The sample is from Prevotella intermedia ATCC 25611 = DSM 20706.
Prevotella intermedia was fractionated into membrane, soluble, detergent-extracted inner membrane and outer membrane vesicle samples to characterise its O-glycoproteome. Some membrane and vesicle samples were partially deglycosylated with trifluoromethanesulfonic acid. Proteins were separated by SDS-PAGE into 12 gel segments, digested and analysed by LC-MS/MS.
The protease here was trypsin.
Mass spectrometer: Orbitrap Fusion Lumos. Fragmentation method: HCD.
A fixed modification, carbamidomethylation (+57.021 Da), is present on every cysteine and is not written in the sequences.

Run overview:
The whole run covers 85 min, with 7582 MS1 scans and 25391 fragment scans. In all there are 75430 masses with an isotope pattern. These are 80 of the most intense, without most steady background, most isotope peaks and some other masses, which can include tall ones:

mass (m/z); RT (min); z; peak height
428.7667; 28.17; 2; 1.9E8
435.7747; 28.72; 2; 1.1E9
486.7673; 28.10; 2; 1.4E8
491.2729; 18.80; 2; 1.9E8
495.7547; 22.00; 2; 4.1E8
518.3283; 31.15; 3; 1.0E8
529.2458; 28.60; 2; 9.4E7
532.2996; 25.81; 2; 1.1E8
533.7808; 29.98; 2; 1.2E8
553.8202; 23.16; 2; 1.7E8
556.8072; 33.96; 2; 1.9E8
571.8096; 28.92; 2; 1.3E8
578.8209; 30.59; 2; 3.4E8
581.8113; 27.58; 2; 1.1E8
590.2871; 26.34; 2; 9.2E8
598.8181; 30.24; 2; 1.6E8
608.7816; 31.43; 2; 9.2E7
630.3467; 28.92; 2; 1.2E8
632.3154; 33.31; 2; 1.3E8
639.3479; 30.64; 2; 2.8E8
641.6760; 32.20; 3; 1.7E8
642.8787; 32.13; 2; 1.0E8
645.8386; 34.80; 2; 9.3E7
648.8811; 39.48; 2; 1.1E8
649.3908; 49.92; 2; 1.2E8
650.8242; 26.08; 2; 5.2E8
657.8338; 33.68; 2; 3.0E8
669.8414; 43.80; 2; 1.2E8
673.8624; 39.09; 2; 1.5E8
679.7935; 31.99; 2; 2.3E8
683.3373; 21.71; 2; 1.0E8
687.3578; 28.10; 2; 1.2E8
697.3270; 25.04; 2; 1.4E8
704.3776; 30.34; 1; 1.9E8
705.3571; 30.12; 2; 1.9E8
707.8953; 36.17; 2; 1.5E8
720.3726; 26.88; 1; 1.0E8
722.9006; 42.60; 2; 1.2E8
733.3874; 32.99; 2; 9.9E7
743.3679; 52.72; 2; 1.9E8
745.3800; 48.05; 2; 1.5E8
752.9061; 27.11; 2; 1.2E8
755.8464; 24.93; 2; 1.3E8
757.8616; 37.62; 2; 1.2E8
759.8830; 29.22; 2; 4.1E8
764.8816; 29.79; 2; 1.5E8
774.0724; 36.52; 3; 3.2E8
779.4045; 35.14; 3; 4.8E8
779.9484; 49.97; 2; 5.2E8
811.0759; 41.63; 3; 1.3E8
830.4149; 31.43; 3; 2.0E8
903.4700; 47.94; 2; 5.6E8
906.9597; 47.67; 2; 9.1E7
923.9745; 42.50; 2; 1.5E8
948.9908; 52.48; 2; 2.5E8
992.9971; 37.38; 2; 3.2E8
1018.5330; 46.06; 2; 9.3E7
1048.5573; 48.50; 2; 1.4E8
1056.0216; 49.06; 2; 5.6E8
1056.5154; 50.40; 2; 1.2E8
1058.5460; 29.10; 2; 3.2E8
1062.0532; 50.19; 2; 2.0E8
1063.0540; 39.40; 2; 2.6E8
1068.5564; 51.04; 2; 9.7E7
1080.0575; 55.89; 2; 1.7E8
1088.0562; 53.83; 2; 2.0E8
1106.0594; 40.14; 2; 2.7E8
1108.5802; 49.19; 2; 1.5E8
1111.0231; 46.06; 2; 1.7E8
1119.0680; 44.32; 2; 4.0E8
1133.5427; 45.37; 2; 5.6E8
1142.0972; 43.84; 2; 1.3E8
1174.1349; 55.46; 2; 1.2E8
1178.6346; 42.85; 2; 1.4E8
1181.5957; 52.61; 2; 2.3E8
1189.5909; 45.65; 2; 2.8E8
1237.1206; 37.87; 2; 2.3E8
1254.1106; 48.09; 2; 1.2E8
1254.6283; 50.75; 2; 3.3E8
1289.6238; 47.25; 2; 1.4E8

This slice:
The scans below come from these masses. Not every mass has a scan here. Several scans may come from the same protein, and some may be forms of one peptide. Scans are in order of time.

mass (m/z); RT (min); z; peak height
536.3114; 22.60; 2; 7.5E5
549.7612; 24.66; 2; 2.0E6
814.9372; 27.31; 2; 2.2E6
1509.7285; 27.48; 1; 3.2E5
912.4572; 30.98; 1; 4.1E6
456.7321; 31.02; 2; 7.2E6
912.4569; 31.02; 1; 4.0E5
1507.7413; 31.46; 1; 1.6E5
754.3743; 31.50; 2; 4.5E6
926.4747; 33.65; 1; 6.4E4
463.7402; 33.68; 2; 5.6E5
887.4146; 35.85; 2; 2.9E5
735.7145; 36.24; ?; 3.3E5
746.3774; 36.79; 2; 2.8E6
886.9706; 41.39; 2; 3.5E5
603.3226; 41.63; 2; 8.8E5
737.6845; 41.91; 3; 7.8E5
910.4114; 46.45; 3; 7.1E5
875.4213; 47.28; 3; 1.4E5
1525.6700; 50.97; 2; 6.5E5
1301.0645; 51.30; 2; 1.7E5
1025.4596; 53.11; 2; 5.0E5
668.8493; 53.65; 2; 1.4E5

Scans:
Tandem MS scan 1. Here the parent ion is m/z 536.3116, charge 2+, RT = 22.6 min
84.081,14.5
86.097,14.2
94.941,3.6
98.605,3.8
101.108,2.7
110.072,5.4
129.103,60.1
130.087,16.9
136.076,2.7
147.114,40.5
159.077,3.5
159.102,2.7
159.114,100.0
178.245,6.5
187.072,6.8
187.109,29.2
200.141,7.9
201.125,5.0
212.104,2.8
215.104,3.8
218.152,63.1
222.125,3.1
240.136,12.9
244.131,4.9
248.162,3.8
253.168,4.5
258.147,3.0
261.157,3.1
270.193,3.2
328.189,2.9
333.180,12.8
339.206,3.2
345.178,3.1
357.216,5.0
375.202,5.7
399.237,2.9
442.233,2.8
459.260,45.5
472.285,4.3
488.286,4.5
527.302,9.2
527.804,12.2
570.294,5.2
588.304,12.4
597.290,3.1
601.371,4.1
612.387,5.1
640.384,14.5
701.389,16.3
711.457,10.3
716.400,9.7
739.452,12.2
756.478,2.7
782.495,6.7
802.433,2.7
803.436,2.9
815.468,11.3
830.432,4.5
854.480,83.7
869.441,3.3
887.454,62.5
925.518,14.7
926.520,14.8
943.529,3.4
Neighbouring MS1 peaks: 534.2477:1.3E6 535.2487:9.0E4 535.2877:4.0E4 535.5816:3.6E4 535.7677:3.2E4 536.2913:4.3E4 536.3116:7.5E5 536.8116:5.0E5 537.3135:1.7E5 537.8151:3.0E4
Proposed sequence: LREQLVDAK [0.99]
Protein: Exodeoxyribonuclease III (xth, A0A0H5B0A6)
Peak assignments: y1 = 147.11; y2 = 218.15; y3 = 333.18; y7 = 802.43; b2 = 270.19; b3 = 399.24; b4 = 527.30; b5 = 640.38; b6 = 739.45; b7 = 854.48; b8 = 925.52; y1-H2O = 129.10; y1-NH3 = 130.09; y2-H2O = 200.14; y2-NH3 = 201.13; b2-NH3 = 253.17; a5 = 612.39; a6 = 711.46; parent-NH3^2+ = 527.80; LVD internal = 328.19; Imm-K-NH3 = 84.08; Imm-L/I = 86.10; Imm-K = 101.11; b8 M+1 = 926.52
Looks chimeric with: EKVDLINNK/2 at m/z 536.80, with b2 = 258.15; y2 = 261.16; b3 = 357.22; y3 = 375.20; y4 = 488.29; y5 = 601.37; y6 = 716.40; y7 = 815.47

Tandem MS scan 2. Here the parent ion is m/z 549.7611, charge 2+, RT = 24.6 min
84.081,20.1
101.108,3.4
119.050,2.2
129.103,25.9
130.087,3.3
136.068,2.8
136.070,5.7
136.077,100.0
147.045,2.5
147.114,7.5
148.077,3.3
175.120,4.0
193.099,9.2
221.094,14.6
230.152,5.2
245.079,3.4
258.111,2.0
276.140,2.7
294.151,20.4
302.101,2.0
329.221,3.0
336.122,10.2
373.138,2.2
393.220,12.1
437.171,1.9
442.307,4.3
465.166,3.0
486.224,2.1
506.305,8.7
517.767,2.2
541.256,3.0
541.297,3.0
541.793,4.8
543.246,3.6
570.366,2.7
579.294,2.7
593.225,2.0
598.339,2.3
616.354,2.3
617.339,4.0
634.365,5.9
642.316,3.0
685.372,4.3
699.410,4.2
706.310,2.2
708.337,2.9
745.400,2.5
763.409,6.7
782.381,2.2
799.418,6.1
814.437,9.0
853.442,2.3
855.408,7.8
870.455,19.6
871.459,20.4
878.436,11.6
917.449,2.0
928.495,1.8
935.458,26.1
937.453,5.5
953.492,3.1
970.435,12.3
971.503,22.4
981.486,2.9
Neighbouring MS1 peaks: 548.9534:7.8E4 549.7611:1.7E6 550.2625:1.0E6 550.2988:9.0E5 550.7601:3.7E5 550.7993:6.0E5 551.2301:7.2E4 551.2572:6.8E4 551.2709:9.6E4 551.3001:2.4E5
Proposed sequence: YGDEQLVM(+15.99)K [0.99]
Protein: Fibronectin type-III domain-containing protein (CTM59_10700, A0A2M8TIG3)
Peak assignments: y1 = 147.11; y2 = 294.15; y3 = 393.22; y4 = 506.31; y5 = 634.37; y6 = 763.41; y7 = 878.44; y8 = 935.46; b2 = 221.09; b3 = 336.12; b4 = 465.17; b5 = 593.23; b6 = 706.31; y1-H2O = 129.10; y1-NH3 = 130.09; y2-H2O = 276.14; y3-CH4SO = 329.22; y4-CH4SO = 442.31; y5-CH4SO = 570.37; y5-NH3 = 617.34; y6-CH4SO = 699.41; y6-H2O = 745.40; y7-CH4SO = 814.44; y8-CH4SO = 871.46; y8-H2O = 917.45; a2 = 193.10; a4 = 437.17; parent-CH4SO^2+ = 517.77; parent-NH3^2+ = 541.26; DE internal = 245.08; EQ internal = 258.11; GDE internal = 302.10; DEQ internal = 373.14; DEQL internal = 486.22; Imm-K-NH3 = 84.08; Imm-K = 101.11; Imm-Y = 136.08
Looks chimeric with: KTANSFYLR/2 at m/z 550.30, with y1 = 175.12; b2 = 230.15; y4 = 598.34; y5 = 685.37; y6 = 799.42; y7 = 870.46; y8 = 971.50

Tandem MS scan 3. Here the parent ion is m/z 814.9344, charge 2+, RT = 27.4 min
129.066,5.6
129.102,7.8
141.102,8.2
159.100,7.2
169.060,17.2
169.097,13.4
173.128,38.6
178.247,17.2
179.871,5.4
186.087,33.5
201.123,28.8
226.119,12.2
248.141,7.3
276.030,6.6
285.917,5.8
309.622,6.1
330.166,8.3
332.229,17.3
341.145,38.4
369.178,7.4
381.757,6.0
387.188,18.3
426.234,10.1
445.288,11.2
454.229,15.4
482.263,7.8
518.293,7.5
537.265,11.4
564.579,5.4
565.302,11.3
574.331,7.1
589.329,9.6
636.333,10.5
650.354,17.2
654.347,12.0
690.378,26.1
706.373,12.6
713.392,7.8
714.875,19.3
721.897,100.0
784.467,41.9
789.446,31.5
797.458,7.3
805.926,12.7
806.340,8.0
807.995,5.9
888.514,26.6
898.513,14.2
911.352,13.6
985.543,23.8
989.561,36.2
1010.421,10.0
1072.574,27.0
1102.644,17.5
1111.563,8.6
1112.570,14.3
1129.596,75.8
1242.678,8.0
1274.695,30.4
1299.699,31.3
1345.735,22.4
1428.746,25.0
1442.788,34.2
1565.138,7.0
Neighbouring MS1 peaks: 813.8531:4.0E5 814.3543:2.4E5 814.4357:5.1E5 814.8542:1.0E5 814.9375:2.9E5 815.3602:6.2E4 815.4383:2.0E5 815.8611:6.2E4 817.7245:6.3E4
Proposed sequence: TVEGLGSSNPIE(+14.02)NK(+14.02)R [0.60] or TVEGLGSSNPIE(+14.02)NKR(+14.02) [0.20] or TVEGLGSSNPIENK(+14.02)R(+14.02) [0.10]
The site of the modification is ambiguous.
Protein: OmpA-like domain-containing protein (CTM59_10455, A0A2M8TKR7)
Peak assignments under the best match: y4 = 574.33; y6 = 784.47; y7 = 898.51; y8 = 985.54; y9 = 1072.57; y10 = 1129.60; y10^2+ = 565.30; y11 = 1242.68; y12 = 1299.70; y12^2+ = 650.35; y13 = 1428.75; y13^2+ = 714.88; b2 = 201.12; b3 = 330.17; b4 = 387.19; y10-NH3 = 1112.57; b4-H2O = 369.18; b5-H2O = 482.26; a2 = 173.13; parent-H2O^2+ = 805.93

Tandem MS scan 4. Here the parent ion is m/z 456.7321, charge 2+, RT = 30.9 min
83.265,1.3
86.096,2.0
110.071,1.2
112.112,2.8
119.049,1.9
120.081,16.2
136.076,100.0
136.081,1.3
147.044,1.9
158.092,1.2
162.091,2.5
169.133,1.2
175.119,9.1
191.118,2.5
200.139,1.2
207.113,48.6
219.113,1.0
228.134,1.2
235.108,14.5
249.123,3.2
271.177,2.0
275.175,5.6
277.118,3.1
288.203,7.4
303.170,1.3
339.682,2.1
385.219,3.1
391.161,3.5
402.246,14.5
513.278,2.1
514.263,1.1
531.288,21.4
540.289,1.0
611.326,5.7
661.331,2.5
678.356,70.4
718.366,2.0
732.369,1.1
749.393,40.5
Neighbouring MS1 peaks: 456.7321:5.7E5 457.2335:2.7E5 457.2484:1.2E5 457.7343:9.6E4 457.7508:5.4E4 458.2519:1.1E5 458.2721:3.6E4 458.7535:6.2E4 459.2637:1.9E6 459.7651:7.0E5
Proposed sequence: YAFENLR [0.99]
Protein: N-acetyltransferase (CLI71_01465, A0A2A6EHE9)
Peak assignments: y1 = 175.12; y2 = 288.20; y3 = 402.25; y4 = 531.29; y5 = 678.36; y5^2+ = 339.68; y6 = 749.39; b2 = 235.11; y1-NH3 = 158.09; y2-NH3 = 271.18; y3-NH3 = 385.22; y4-H2O = 513.28; y4-NH3 = 514.26; y5-NH3 = 661.33; y6-NH3 = 732.37; a2 = 207.11; AF-CO internal = 191.12; NL-CO internal = 200.14; AF internal = 219.11; NL internal = 228.13; FE-CO internal = 249.12; FE internal = 277.12; FEN internal = 391.16; Imm-L/I = 86.10; Imm-F = 120.08; Imm-Y = 136.08

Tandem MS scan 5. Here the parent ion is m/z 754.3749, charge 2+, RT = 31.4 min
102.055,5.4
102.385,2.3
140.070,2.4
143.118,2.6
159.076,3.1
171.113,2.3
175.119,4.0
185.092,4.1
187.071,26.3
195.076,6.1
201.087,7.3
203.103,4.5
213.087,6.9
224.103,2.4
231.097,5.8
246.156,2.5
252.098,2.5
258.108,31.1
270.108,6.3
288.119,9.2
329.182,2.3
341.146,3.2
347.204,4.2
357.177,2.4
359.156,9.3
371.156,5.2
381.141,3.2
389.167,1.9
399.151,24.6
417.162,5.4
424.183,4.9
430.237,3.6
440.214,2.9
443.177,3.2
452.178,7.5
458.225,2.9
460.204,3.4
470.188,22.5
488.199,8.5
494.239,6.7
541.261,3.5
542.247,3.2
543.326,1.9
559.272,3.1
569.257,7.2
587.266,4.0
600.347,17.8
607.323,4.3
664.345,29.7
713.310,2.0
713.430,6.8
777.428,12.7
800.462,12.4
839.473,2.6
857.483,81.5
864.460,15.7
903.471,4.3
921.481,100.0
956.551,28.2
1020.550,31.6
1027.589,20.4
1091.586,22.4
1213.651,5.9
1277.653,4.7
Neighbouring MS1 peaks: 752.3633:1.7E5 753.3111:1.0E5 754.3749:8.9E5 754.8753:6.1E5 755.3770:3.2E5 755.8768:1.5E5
Proposed sequence: ETGEAVGSIGIM(+15.99)TAR [0.99]
Protein: N-acetyltransferase (CLI71_01465, A0A2A6EHE9)
Peak assignments: y1 = 175.12; y2 = 246.16; y3 = 347.20; y4 = 494.24; y5 = 607.32; y6 = 664.35; y7 = 777.43; y8 = 864.46; y9 = 921.48; y10 = 1020.55; y11 = 1091.59; y13 = 1277.65; b2 = 231.10; b3 = 288.12; b4 = 417.16; b5 = 488.20; b6 = 587.27; y5-CH4SO = 543.33; y6-CH4SO = 600.35; y7-CH4SO = 713.43; y8-CH4SO = 800.46; y9-CH4SO = 857.48; y9-H2O = 903.47; y10-CH4SO = 956.55; y11-CH4SO = 1027.59; y13-CH4SO = 1213.65; b2-H2O = 213.09; b3-H2O = 270.11; b4-H2O = 399.15; b5-H2O = 470.19; b6-H2O = 569.26; b8-H2O = 713.31; a1 = 102.06; a2 = 203.10; a4 = 389.17; a5 = 460.20; a6 = 559.27; AV-CO internal = 143.12; TG internal = 159.08; AV internal = 171.11; GE internal = 187.07; EA internal = 201.09; GEA internal = 258.11; GEAV internal = 357.18; TGEA internal = 359.16

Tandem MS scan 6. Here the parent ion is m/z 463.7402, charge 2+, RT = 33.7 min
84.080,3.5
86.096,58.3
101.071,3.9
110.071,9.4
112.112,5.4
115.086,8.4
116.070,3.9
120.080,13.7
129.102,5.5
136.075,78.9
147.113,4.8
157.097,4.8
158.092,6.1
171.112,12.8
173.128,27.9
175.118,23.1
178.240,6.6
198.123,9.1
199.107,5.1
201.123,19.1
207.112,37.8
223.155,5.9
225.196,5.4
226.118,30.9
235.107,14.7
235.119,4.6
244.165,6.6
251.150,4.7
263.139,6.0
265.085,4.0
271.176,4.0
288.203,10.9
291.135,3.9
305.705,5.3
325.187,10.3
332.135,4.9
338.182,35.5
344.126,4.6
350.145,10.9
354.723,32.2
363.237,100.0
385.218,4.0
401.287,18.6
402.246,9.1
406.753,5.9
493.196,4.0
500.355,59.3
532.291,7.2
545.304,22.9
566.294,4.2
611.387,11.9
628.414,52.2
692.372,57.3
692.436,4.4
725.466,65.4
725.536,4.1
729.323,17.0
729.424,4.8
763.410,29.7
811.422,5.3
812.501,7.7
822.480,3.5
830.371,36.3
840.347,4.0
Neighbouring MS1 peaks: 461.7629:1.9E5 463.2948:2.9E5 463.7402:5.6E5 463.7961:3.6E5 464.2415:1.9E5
Against scan 4, this peptide measures about 14.02 Da heavier. The peaks in common include scan 4's b2, y1, y2 and y3. Shifted by that mass: scan 4's y4 to 545.30, y5 to 692.37, y6 to 763.41.
Proposed sequence: YAFE(+14.02)NLR [0.90]
Protein: N-acetyltransferase (CLI71_01465, A0A2A6EHE9)
Peak assignments: y1 = 175.12; y2 = 288.20; y3 = 402.25; y4 = 545.30; y5 = 692.37; y6 = 763.41; b2 = 235.11; y1-NH3 = 158.09; y2-NH3 = 271.18; y3-NH3 = 385.22; a2 = 207.11; Imm-L/I = 86.10; Imm-F = 120.08; Imm-Y = 136.08

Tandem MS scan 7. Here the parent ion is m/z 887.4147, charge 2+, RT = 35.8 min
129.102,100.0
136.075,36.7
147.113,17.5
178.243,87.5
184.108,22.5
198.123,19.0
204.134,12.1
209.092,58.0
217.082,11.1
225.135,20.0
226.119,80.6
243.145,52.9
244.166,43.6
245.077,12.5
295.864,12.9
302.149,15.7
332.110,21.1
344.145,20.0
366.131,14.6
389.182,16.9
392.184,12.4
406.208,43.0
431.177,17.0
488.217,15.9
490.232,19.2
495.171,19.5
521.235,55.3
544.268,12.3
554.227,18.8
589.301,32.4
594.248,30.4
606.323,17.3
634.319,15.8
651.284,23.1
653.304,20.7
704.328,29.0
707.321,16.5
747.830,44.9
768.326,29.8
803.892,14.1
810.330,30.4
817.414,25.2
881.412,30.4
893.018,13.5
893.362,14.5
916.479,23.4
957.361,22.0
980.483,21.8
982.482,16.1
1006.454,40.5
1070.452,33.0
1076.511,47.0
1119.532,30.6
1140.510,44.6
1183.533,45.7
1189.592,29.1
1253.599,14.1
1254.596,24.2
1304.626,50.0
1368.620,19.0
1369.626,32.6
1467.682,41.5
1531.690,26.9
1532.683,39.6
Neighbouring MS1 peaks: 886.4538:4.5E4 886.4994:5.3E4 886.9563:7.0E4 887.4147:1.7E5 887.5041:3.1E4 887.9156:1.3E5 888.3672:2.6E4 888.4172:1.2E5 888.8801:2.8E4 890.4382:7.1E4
Proposed sequence: KNYNGFWLCSVEEK [0.75]
Protein: Uncharacterized protein (CTM62_07415, A0A2D3L7P8), if the peptide is right
Peak assignments: y1 = 147.11; y11 = 1368.62; y12 = 1531.69; b2 = 243.15; b3 = 406.21; b9 = 1183.53; b11 = 1369.63; y1-H2O = 129.10; b2-H2O = 225.14; b2-NH3 = 226.12; b3-NH3 = 389.18; b6-NH3 = 707.32; Imm-Y = 136.08; y12 M+1 = 1532.68

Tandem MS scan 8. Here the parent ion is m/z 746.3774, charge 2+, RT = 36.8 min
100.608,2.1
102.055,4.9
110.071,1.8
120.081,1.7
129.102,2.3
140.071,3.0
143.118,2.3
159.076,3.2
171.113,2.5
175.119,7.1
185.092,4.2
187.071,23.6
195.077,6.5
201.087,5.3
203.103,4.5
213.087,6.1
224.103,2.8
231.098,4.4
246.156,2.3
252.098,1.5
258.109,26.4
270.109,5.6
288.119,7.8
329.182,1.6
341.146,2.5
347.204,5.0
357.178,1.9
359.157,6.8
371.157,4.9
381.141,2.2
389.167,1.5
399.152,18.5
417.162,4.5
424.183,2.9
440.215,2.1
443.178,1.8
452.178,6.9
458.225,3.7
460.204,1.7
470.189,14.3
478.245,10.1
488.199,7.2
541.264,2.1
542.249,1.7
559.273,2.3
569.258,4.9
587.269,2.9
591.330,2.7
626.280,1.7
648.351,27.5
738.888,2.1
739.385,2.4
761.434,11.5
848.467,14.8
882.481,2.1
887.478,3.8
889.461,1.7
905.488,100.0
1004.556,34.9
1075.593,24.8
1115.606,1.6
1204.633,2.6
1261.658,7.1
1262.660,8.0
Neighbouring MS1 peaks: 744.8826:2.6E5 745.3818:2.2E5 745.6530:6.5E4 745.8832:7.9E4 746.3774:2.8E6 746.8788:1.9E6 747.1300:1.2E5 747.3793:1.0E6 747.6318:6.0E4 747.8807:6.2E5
Against scan 5, this peptide measures about 16.00 Da lighter. Shared peaks include that scan's b2, b3, b4, b5, b6, y1, y2 and y3. Moved by the same mass: scan 5's y4 to 478.25, y5 to 591.33, y6 to 648.35, y7 to 761.43, y8 to 848.47.
Proposed sequence: ETGEAVGSIGIMTAR [0.99]
Protein: N-acetyltransferase (CLI71_01465, A0A2A6EHE9)
Peak assignments: y1 = 175.12; y2 = 246.16; y3 = 347.20; y4 = 478.25; y5 = 591.33; y6 = 648.35; y7 = 761.43; y8 = 848.47; y9 = 905.49; y10 = 1004.56; y11 = 1075.59; y12 = 1204.63; y13 = 1261.66; b2 = 231.10; b3 = 288.12; b4 = 417.16; b5 = 488.20; b6 = 587.27; y9-H2O = 887.48; b2-H2O = 213.09; b3-H2O = 270.11; b4-H2O = 399.15; b5-H2O = 470.19; b6-H2O = 569.26; b7-H2O = 626.28; a1 = 102.06; a2 = 203.10; a4 = 389.17; a5 = 460.20; a6 = 559.27; AV-CO internal = 143.12; TG internal = 159.08; AV internal = 171.11; GE internal = 187.07; EA internal = 201.09; GEA internal = 258.11; GEAV internal = 357.18; TGEA internal = 359.16; y13 M+1 = 1262.66

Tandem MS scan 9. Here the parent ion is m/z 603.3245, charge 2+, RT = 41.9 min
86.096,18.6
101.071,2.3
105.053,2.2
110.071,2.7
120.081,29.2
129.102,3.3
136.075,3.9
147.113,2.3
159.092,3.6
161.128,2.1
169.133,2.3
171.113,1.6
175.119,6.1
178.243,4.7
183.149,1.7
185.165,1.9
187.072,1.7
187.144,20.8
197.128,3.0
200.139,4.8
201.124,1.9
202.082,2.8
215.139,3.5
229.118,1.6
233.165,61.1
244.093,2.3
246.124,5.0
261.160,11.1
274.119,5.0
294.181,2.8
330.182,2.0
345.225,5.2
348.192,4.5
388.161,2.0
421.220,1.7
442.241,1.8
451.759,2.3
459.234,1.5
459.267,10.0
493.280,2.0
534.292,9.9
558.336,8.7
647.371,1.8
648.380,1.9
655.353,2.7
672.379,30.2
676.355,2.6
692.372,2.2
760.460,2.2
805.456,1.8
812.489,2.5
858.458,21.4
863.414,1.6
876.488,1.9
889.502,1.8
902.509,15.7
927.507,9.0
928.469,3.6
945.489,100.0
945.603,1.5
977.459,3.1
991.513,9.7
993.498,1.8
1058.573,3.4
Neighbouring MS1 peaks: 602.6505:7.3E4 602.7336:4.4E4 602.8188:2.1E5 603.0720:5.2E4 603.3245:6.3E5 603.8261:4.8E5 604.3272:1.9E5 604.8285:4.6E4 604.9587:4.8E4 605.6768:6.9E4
Proposed sequence: FISWNVNGLR [0.99]
Protein: Exodeoxyribonuclease III (xth, A0A0H5B0A6)
Peak assignments: y1 = 175.12; y3 = 345.23; y4 = 459.27; y5 = 558.34; y6 = 672.38; y7 = 858.46; y8 = 945.49; y9 = 1058.57; b2 = 261.16; b3 = 348.19; y4-NH3 = 442.24; y6-NH3 = 655.35; y7-NH3^2+ = 421.22; y8-NH3 = 928.47; b3-H2O = 330.18; a2 = 233.17; GL internal = 171.11; IS internal = 201.12; SW-CO internal = 246.12; SW internal = 274.12; SWN internal = 388.16; Imm-L/I = 86.10; Imm-F = 120.08; Imm-W = 159.09

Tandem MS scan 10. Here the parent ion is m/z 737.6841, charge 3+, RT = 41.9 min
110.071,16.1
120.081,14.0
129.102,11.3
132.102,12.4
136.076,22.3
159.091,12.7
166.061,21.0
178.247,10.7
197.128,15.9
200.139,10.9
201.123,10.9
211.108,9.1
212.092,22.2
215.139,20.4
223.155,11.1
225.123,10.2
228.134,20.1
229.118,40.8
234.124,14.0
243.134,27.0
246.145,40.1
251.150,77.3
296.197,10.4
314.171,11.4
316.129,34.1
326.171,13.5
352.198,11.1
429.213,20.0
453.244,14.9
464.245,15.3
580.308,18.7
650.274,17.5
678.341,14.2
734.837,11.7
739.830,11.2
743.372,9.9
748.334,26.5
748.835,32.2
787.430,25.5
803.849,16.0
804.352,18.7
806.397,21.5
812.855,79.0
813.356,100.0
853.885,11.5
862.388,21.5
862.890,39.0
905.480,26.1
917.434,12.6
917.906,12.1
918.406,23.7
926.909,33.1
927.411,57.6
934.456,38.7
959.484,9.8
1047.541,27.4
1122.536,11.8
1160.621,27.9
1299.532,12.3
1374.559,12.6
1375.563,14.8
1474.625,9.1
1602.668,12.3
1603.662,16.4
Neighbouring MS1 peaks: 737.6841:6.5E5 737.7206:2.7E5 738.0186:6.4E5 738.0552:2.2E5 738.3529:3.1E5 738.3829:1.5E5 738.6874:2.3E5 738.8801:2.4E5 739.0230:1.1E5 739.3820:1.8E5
Proposed sequence: IHTEVYGSDHCPVEVELNL [0.99]
Protein: Exodeoxyribonuclease III (xth, A0A0H5B0A6)
Peak assignments: y1 = 132.10; y2 = 246.15; y13^2+ = 734.84; b2 = 251.15; b3 = 352.20; b5 = 580.31; b6 = 743.37; b11 = 1299.53; b11^2+ = 650.27; b13^2+ = 748.33; b14^2+ = 812.86; b15^2+ = 862.39; b16^2+ = 926.91; y2-H2O = 228.13; y2-NH3 = 229.12; b14-H2O^2+ = 803.85; b16-H2O^2+ = 917.91; a2 = 223.16; PVE internal = 326.17; Imm-H = 110.07; Imm-Y = 136.08; b13^2+ M+1 = 748.84; b14-H2O^2+ M+1 = 804.35; b14^2+ M+1 = 813.36; b15^2+ M+1 = 862.89; b16-H2O^2+ M+1 = 918.41; b16^2+ M+1 = 927.41
Looks chimeric with: WELLQQVDTSTR/2 at m/z 738.38, with b2 = 316.13; b3 = 429.21; y4 = 464.25; y6 = 678.34; y7 = 806.40; y8 = 934.46; y9 = 1047.54; y10 = 1160.62

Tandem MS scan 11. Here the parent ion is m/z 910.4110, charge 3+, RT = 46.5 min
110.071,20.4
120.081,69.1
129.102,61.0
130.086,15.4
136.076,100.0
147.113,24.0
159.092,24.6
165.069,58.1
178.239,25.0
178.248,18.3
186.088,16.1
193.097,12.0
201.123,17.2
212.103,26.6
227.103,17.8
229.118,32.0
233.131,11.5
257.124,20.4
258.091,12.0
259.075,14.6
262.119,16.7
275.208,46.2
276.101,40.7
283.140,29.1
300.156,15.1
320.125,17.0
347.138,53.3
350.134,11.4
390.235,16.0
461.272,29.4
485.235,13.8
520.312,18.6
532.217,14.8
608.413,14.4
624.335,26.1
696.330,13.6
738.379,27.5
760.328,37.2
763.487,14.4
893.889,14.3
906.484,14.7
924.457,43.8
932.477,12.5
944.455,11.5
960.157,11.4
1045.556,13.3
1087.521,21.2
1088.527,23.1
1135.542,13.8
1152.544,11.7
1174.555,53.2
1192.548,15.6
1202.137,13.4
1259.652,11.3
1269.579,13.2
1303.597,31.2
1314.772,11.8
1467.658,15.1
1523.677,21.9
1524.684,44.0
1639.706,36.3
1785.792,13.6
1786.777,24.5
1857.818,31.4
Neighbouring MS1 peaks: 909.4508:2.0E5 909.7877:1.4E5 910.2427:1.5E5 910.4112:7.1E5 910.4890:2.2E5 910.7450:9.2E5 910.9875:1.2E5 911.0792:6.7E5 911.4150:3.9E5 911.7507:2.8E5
Proposed sequence: M(+15.99)QAGQLDIAFDGYESYWNYADKK [0.99]
Protein: Exodeoxyribonuclease III (xth, A0A0H5B0A6)
Peak assignments: y1 = 147.11; y2 = 275.21; y3 = 390.24; y4 = 461.27; y5 = 624.34; y6 = 738.38; y7 = 924.46; y8 = 1087.52; y9 = 1174.56; y10 = 1303.60; y12 = 1523.68; y14 = 1785.79; b2 = 276.10; b3 = 347.14; b5 = 532.22; b7 = 760.33; b9 = 944.46; y1-H2O = 129.10; y1-NH3 = 130.09; b2-CH4SO = 212.10; b2-H2O = 258.09; b2-NH3 = 259.08; b3-CH4SO = 283.14; b7-CH4SO = 696.33; GQ internal = 186.09; LD-CO internal = 201.12; LD internal = 229.12; QAG internal = 257.12; DIA internal = 300.16; FDG internal = 320.13; GYE internal = 350.13; Imm-F = 120.08; Imm-Y = 136.08; Imm-W = 159.09; y8 M+1 = 1088.53

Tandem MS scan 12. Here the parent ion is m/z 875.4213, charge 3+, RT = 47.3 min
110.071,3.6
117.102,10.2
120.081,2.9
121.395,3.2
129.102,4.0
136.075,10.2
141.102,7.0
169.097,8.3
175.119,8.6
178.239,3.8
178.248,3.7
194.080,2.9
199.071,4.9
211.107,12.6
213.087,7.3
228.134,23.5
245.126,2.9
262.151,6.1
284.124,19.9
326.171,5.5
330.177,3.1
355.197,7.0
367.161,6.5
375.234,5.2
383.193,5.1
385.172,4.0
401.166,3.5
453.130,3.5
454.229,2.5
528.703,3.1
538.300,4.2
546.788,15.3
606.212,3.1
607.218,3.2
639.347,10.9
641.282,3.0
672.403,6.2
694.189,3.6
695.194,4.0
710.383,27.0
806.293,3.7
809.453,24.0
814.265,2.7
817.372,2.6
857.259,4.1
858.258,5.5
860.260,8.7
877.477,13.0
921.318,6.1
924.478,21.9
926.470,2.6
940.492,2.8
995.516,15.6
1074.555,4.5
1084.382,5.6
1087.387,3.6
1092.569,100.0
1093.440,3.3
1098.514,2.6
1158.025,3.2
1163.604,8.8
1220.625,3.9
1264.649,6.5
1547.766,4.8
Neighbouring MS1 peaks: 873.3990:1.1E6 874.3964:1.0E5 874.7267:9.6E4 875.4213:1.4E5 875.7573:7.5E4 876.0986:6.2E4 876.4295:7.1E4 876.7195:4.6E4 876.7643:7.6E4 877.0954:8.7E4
Proposed sequence: no confident match

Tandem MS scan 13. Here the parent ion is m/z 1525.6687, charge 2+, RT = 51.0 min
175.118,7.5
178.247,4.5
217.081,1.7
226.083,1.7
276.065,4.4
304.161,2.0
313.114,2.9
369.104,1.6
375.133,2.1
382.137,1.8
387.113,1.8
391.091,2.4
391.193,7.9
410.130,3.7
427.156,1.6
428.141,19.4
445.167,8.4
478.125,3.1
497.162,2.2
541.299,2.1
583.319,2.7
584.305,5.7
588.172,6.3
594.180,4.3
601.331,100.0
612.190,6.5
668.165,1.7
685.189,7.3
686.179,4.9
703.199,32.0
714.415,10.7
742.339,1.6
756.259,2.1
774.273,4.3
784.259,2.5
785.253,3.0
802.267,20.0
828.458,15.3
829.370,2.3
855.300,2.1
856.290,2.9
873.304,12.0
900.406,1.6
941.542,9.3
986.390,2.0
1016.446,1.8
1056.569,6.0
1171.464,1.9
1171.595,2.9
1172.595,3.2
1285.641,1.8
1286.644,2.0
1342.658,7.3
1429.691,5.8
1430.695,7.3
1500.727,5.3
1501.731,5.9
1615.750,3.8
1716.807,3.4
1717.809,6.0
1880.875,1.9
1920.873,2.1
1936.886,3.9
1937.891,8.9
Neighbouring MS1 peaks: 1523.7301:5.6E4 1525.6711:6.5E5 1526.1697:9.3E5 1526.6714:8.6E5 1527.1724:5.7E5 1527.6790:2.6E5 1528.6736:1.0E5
Proposed sequence: (-17.03)-QNSDCDVAIQGYTDASGNDDINIPLSER [0.99]
Protein: OmpA-like domain-containing protein (CTM59_10455, A0A2M8TKR7)
Peak assignments: y1 = 175.12; y2 = 304.16; y3 = 391.19; y5 = 601.33; y6 = 714.42; y7 = 828.46; y8 = 941.54; y9 = 1056.57; y10 = 1171.60; y11 = 1285.64; y12 = 1342.66; y13 = 1429.69; y14 = 1500.73; y15 = 1615.75; y16 = 1716.81; y18 = 1936.89; b2 = 226.08; b3 = 313.11; b4 = 428.14; b5 = 588.17; b6 = 703.20; b7 = 802.27; b8 = 873.30; b9 = 986.39; b11 = 1171.46; y5-H2O = 583.32; y5-NH3 = 584.31; b4-H2O = 410.13; b6-H2O = 685.19; b6-NH3 = 686.18; b7-H2O = 784.26; b8-H2O = 855.30; a7 = 774.27; TD internal = 217.08; DC internal = 276.07; CDV internal = 375.13; DCD internal = 391.09; SDCD internal = 478.13; y10 M+1 = 1172.60; y11 M+1 = 1286.64; y13 M+1 = 1430.70; y14 M+1 = 1501.73; y16 M+1 = 1717.81; y18 M+1 = 1937.89

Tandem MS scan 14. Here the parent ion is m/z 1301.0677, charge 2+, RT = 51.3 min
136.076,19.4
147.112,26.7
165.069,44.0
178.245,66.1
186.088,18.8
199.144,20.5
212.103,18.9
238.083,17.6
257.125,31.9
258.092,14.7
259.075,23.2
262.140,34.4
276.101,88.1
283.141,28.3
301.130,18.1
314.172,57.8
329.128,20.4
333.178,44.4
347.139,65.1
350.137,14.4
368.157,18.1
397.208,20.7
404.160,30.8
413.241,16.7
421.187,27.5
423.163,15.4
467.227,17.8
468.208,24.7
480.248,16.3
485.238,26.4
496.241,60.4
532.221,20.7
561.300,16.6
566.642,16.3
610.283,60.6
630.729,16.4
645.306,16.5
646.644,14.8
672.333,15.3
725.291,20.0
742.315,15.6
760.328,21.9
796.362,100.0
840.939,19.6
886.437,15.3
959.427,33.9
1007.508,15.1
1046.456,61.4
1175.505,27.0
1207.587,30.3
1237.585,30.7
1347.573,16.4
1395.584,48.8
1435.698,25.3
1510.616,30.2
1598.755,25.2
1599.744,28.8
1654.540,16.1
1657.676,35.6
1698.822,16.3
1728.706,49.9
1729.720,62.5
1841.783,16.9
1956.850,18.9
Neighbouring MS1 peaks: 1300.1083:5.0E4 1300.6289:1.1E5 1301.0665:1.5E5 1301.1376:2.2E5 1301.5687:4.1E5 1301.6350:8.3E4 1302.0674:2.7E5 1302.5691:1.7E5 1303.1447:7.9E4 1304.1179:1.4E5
Against scan 11, this peptide measures about 128.09 Da lighter. Shared peaks include scan 11's b2, b3, b5, b7 and y1. Moved by the same mass: that scan's y3 to 262.14 (y2 here), y4 to 333.18 (y3 here), y5 to 496.24 (y4 here), y6 to 610.28 (y5 here), y7 to 796.36 (y6 here).
Proposed sequence: M(+15.99)QAGQLDIAFDGYESYWNYADK [0.99]
Protein: Exodeoxyribonuclease III (xth, A0A0H5B0A6)
Peak assignments: y1 = 147.11; y2 = 262.14; y3 = 333.18; y4 = 496.24; y5 = 610.28; y6 = 796.36; y7 = 959.43; y8 = 1046.46; y9 = 1175.51; y11 = 1395.58; y12 = 1510.62; y13 = 1657.68; y14 = 1728.71; y15 = 1841.78; y16 = 1956.85; b2 = 276.10; b3 = 347.14; b4 = 404.16; b5 = 532.22; b6 = 645.31; b7 = 760.33; b2-CH4SO = 212.10; b2-H2O = 258.09; b2-NH3 = 259.08; b3-CH4SO = 283.14; b3-H2O = 329.13; b7-H2O = 742.32; GQ internal = 186.09; QAG internal = 257.13; WN internal = 301.13; GYE internal = 350.14; Imm-Y = 136.08; y14 M+1 = 1729.72
Looks chimeric with: VVDVTTNSSVYDITTSEEVDWLK/2 at m/z 1300.63, with b2 = 199.14; b3 = 314.17; b4 = 413.24; y4 = 561.30; y10 = 1207.59; y12 = 1435.70; y13 = 1598.76

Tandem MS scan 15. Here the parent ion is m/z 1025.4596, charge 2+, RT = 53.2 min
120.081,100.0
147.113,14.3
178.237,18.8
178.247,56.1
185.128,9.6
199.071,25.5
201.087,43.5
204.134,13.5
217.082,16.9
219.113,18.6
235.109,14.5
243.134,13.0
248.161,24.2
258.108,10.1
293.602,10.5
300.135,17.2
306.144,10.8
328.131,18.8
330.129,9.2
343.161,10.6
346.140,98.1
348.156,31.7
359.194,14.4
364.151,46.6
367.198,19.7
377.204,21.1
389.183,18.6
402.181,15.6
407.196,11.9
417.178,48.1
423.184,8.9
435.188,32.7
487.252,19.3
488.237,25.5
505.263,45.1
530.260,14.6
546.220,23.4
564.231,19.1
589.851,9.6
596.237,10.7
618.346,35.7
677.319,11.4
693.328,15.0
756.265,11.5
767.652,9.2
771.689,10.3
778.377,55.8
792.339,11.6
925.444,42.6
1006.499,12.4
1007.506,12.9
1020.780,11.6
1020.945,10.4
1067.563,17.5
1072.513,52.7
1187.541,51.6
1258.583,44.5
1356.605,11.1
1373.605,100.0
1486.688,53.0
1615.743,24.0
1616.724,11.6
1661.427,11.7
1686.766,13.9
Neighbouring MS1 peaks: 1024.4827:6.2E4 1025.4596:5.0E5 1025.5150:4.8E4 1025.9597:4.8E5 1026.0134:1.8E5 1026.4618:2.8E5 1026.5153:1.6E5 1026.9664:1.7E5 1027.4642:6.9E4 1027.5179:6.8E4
Proposed sequence: ESFAEIDADFFCLQETK [0.99]
Protein: Exodeoxyribonuclease III (xth, A0A0H5B0A6)
Peak assignments: y1 = 147.11; y2 = 248.16; y3 = 377.20; y4 = 505.26; y5 = 618.35; y6 = 778.38; y7 = 925.44; y8 = 1072.51; y9 = 1187.54; y10 = 1258.58; y11 = 1373.61; y12 = 1486.69; y13 = 1615.74; y14 = 1686.77; b2 = 217.08; b3 = 364.15; b4 = 435.19; b5 = 564.23; b6 = 677.32; b7 = 792.34; y3-H2O = 359.19; y4-H2O = 487.25; y4-NH3 = 488.24; b2-H2O = 199.07; b3-H2O = 346.14; b4-H2O = 417.18; b5-H2O = 546.22; a4 = 407.20; AE internal = 201.09; FA internal = 219.11; SF internal = 235.11; EI internal = 243.13; QE internal = 258.11; SFA internal = 306.14; FAE internal = 348.16; CLQ internal = 402.18; Imm-F = 120.08

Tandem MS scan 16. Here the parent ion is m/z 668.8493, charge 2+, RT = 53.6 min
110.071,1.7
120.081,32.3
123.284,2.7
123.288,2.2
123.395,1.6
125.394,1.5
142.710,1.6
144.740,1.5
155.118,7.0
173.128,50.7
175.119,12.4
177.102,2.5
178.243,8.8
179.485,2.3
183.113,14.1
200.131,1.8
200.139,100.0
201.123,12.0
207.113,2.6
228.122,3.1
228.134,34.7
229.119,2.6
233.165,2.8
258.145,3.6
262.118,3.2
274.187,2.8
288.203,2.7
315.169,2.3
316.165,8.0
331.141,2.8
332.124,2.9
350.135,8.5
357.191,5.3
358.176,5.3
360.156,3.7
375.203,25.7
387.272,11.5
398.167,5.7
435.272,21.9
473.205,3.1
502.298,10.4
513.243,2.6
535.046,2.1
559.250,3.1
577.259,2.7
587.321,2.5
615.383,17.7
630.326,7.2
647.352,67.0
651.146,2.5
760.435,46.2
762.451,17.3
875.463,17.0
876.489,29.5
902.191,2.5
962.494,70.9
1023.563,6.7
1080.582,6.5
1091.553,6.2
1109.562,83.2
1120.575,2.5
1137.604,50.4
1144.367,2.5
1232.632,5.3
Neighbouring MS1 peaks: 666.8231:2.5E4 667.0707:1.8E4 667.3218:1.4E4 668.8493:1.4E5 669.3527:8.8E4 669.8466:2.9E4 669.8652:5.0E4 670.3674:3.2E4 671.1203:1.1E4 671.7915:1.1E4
Proposed sequence: NLFSDIPDFIR [0.99]
Protein: CRISPR-associated endonuclease Cas1 (cas1, A0A0S3UKZ6)
Peak assignments: y1 = 175.12; y2 = 288.20; y3 = 435.27; y5 = 647.35; y6 = 760.44; y7 = 875.46; y8 = 962.49; y9 = 1109.56; b2 = 228.13; b3 = 375.20; b5 = 577.26; y5-NH3 = 630.33; y9-H2O = 1091.55; b3-H2O = 357.19; b3-NH3 = 358.18; b5-H2O = 559.25; a2 = 200.14; DI-CO internal = 201.12; DI internal = 229.12; FSD-H2O internal = 332.12; FSD internal = 350.14; PDF internal = 360.16; Imm-F = 120.08

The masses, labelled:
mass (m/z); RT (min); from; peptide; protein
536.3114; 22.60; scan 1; LREQLVDAK; xth
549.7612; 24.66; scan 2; YGDEQLVM(+15.99)K; Fibronectin type-III domain-containing protein (A0A2M8TIG3)
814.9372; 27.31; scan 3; TVEGLGSSNPIE(+14.02)NK(+14.02)R (site uncertain); OmpA-like domain-containing protein (A0A2M8TKR7)
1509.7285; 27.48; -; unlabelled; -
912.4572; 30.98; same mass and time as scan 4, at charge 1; YAFENLR; N-acetyltransferase (A0A2A6EHE9)
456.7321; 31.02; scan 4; YAFENLR; N-acetyltransferase (A0A2A6EHE9)
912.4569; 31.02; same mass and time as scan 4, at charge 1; YAFENLR; N-acetyltransferase (A0A2A6EHE9)
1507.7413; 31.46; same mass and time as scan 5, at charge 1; ETGEAVGSIGIM(+15.99)TAR; N-acetyltransferase (A0A2A6EHE9)
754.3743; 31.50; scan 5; ETGEAVGSIGIM(+15.99)TAR; N-acetyltransferase (A0A2A6EHE9)
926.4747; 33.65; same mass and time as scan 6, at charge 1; YAFE(+14.02)NLR; N-acetyltransferase (A0A2A6EHE9)
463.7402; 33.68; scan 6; YAFE(+14.02)NLR; N-acetyltransferase (A0A2A6EHE9)
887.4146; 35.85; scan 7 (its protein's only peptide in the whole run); KNYNGFWLCSVEEK (uncertain); Uncharacterized protein (A0A2D3L7P8), if the peptide is right (rests on one peptide)
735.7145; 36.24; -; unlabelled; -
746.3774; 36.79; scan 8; ETGEAVGSIGIMTAR; N-acetyltransferase (A0A2A6EHE9)
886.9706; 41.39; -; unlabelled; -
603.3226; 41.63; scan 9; FISWNVNGLR; xth
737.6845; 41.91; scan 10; IHTEVYGSDHCPVEVELNL; xth
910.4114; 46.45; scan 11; M(+15.99)QAGQLDIAFDGYESYWNYADKK; xth
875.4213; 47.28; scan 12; unlabelled; -
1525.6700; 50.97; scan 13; (-17.03)-QNSDCDVAIQGYTDASGNDDINIPLSER; OmpA-like domain-containing protein (A0A2M8TKR7)
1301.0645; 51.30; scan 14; M(+15.99)QAGQLDIAFDGYESYWNYADK; xth
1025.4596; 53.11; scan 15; ESFAEIDADFFCLQETK; xth
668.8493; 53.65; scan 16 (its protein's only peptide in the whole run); NLFSDIPDFIR; cas1 (rests on one peptide)

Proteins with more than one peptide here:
- Scans 1, 9, 10, 11, 14 and 15: 6 peptides of Exodeoxyribonuclease III (xth, A0A0H5B0A6). These scans cover residues 3-12, 21-60 and 223-250 of its 250 residues.
- Scans 3 and 13: 2 peptides of OmpA-like domain-containing protein (CTM59_10455, A0A2M8TKR7). These scans cover residues 137-164 and 185-199 of its 226 residues.
- Scans 4, 5, 6 and 8: 2 peptides of N-acetyltransferase (CLI71_01465, A0A2A6EHE9). These scans cover residues 65-79 and 118-124 of its 183 residues.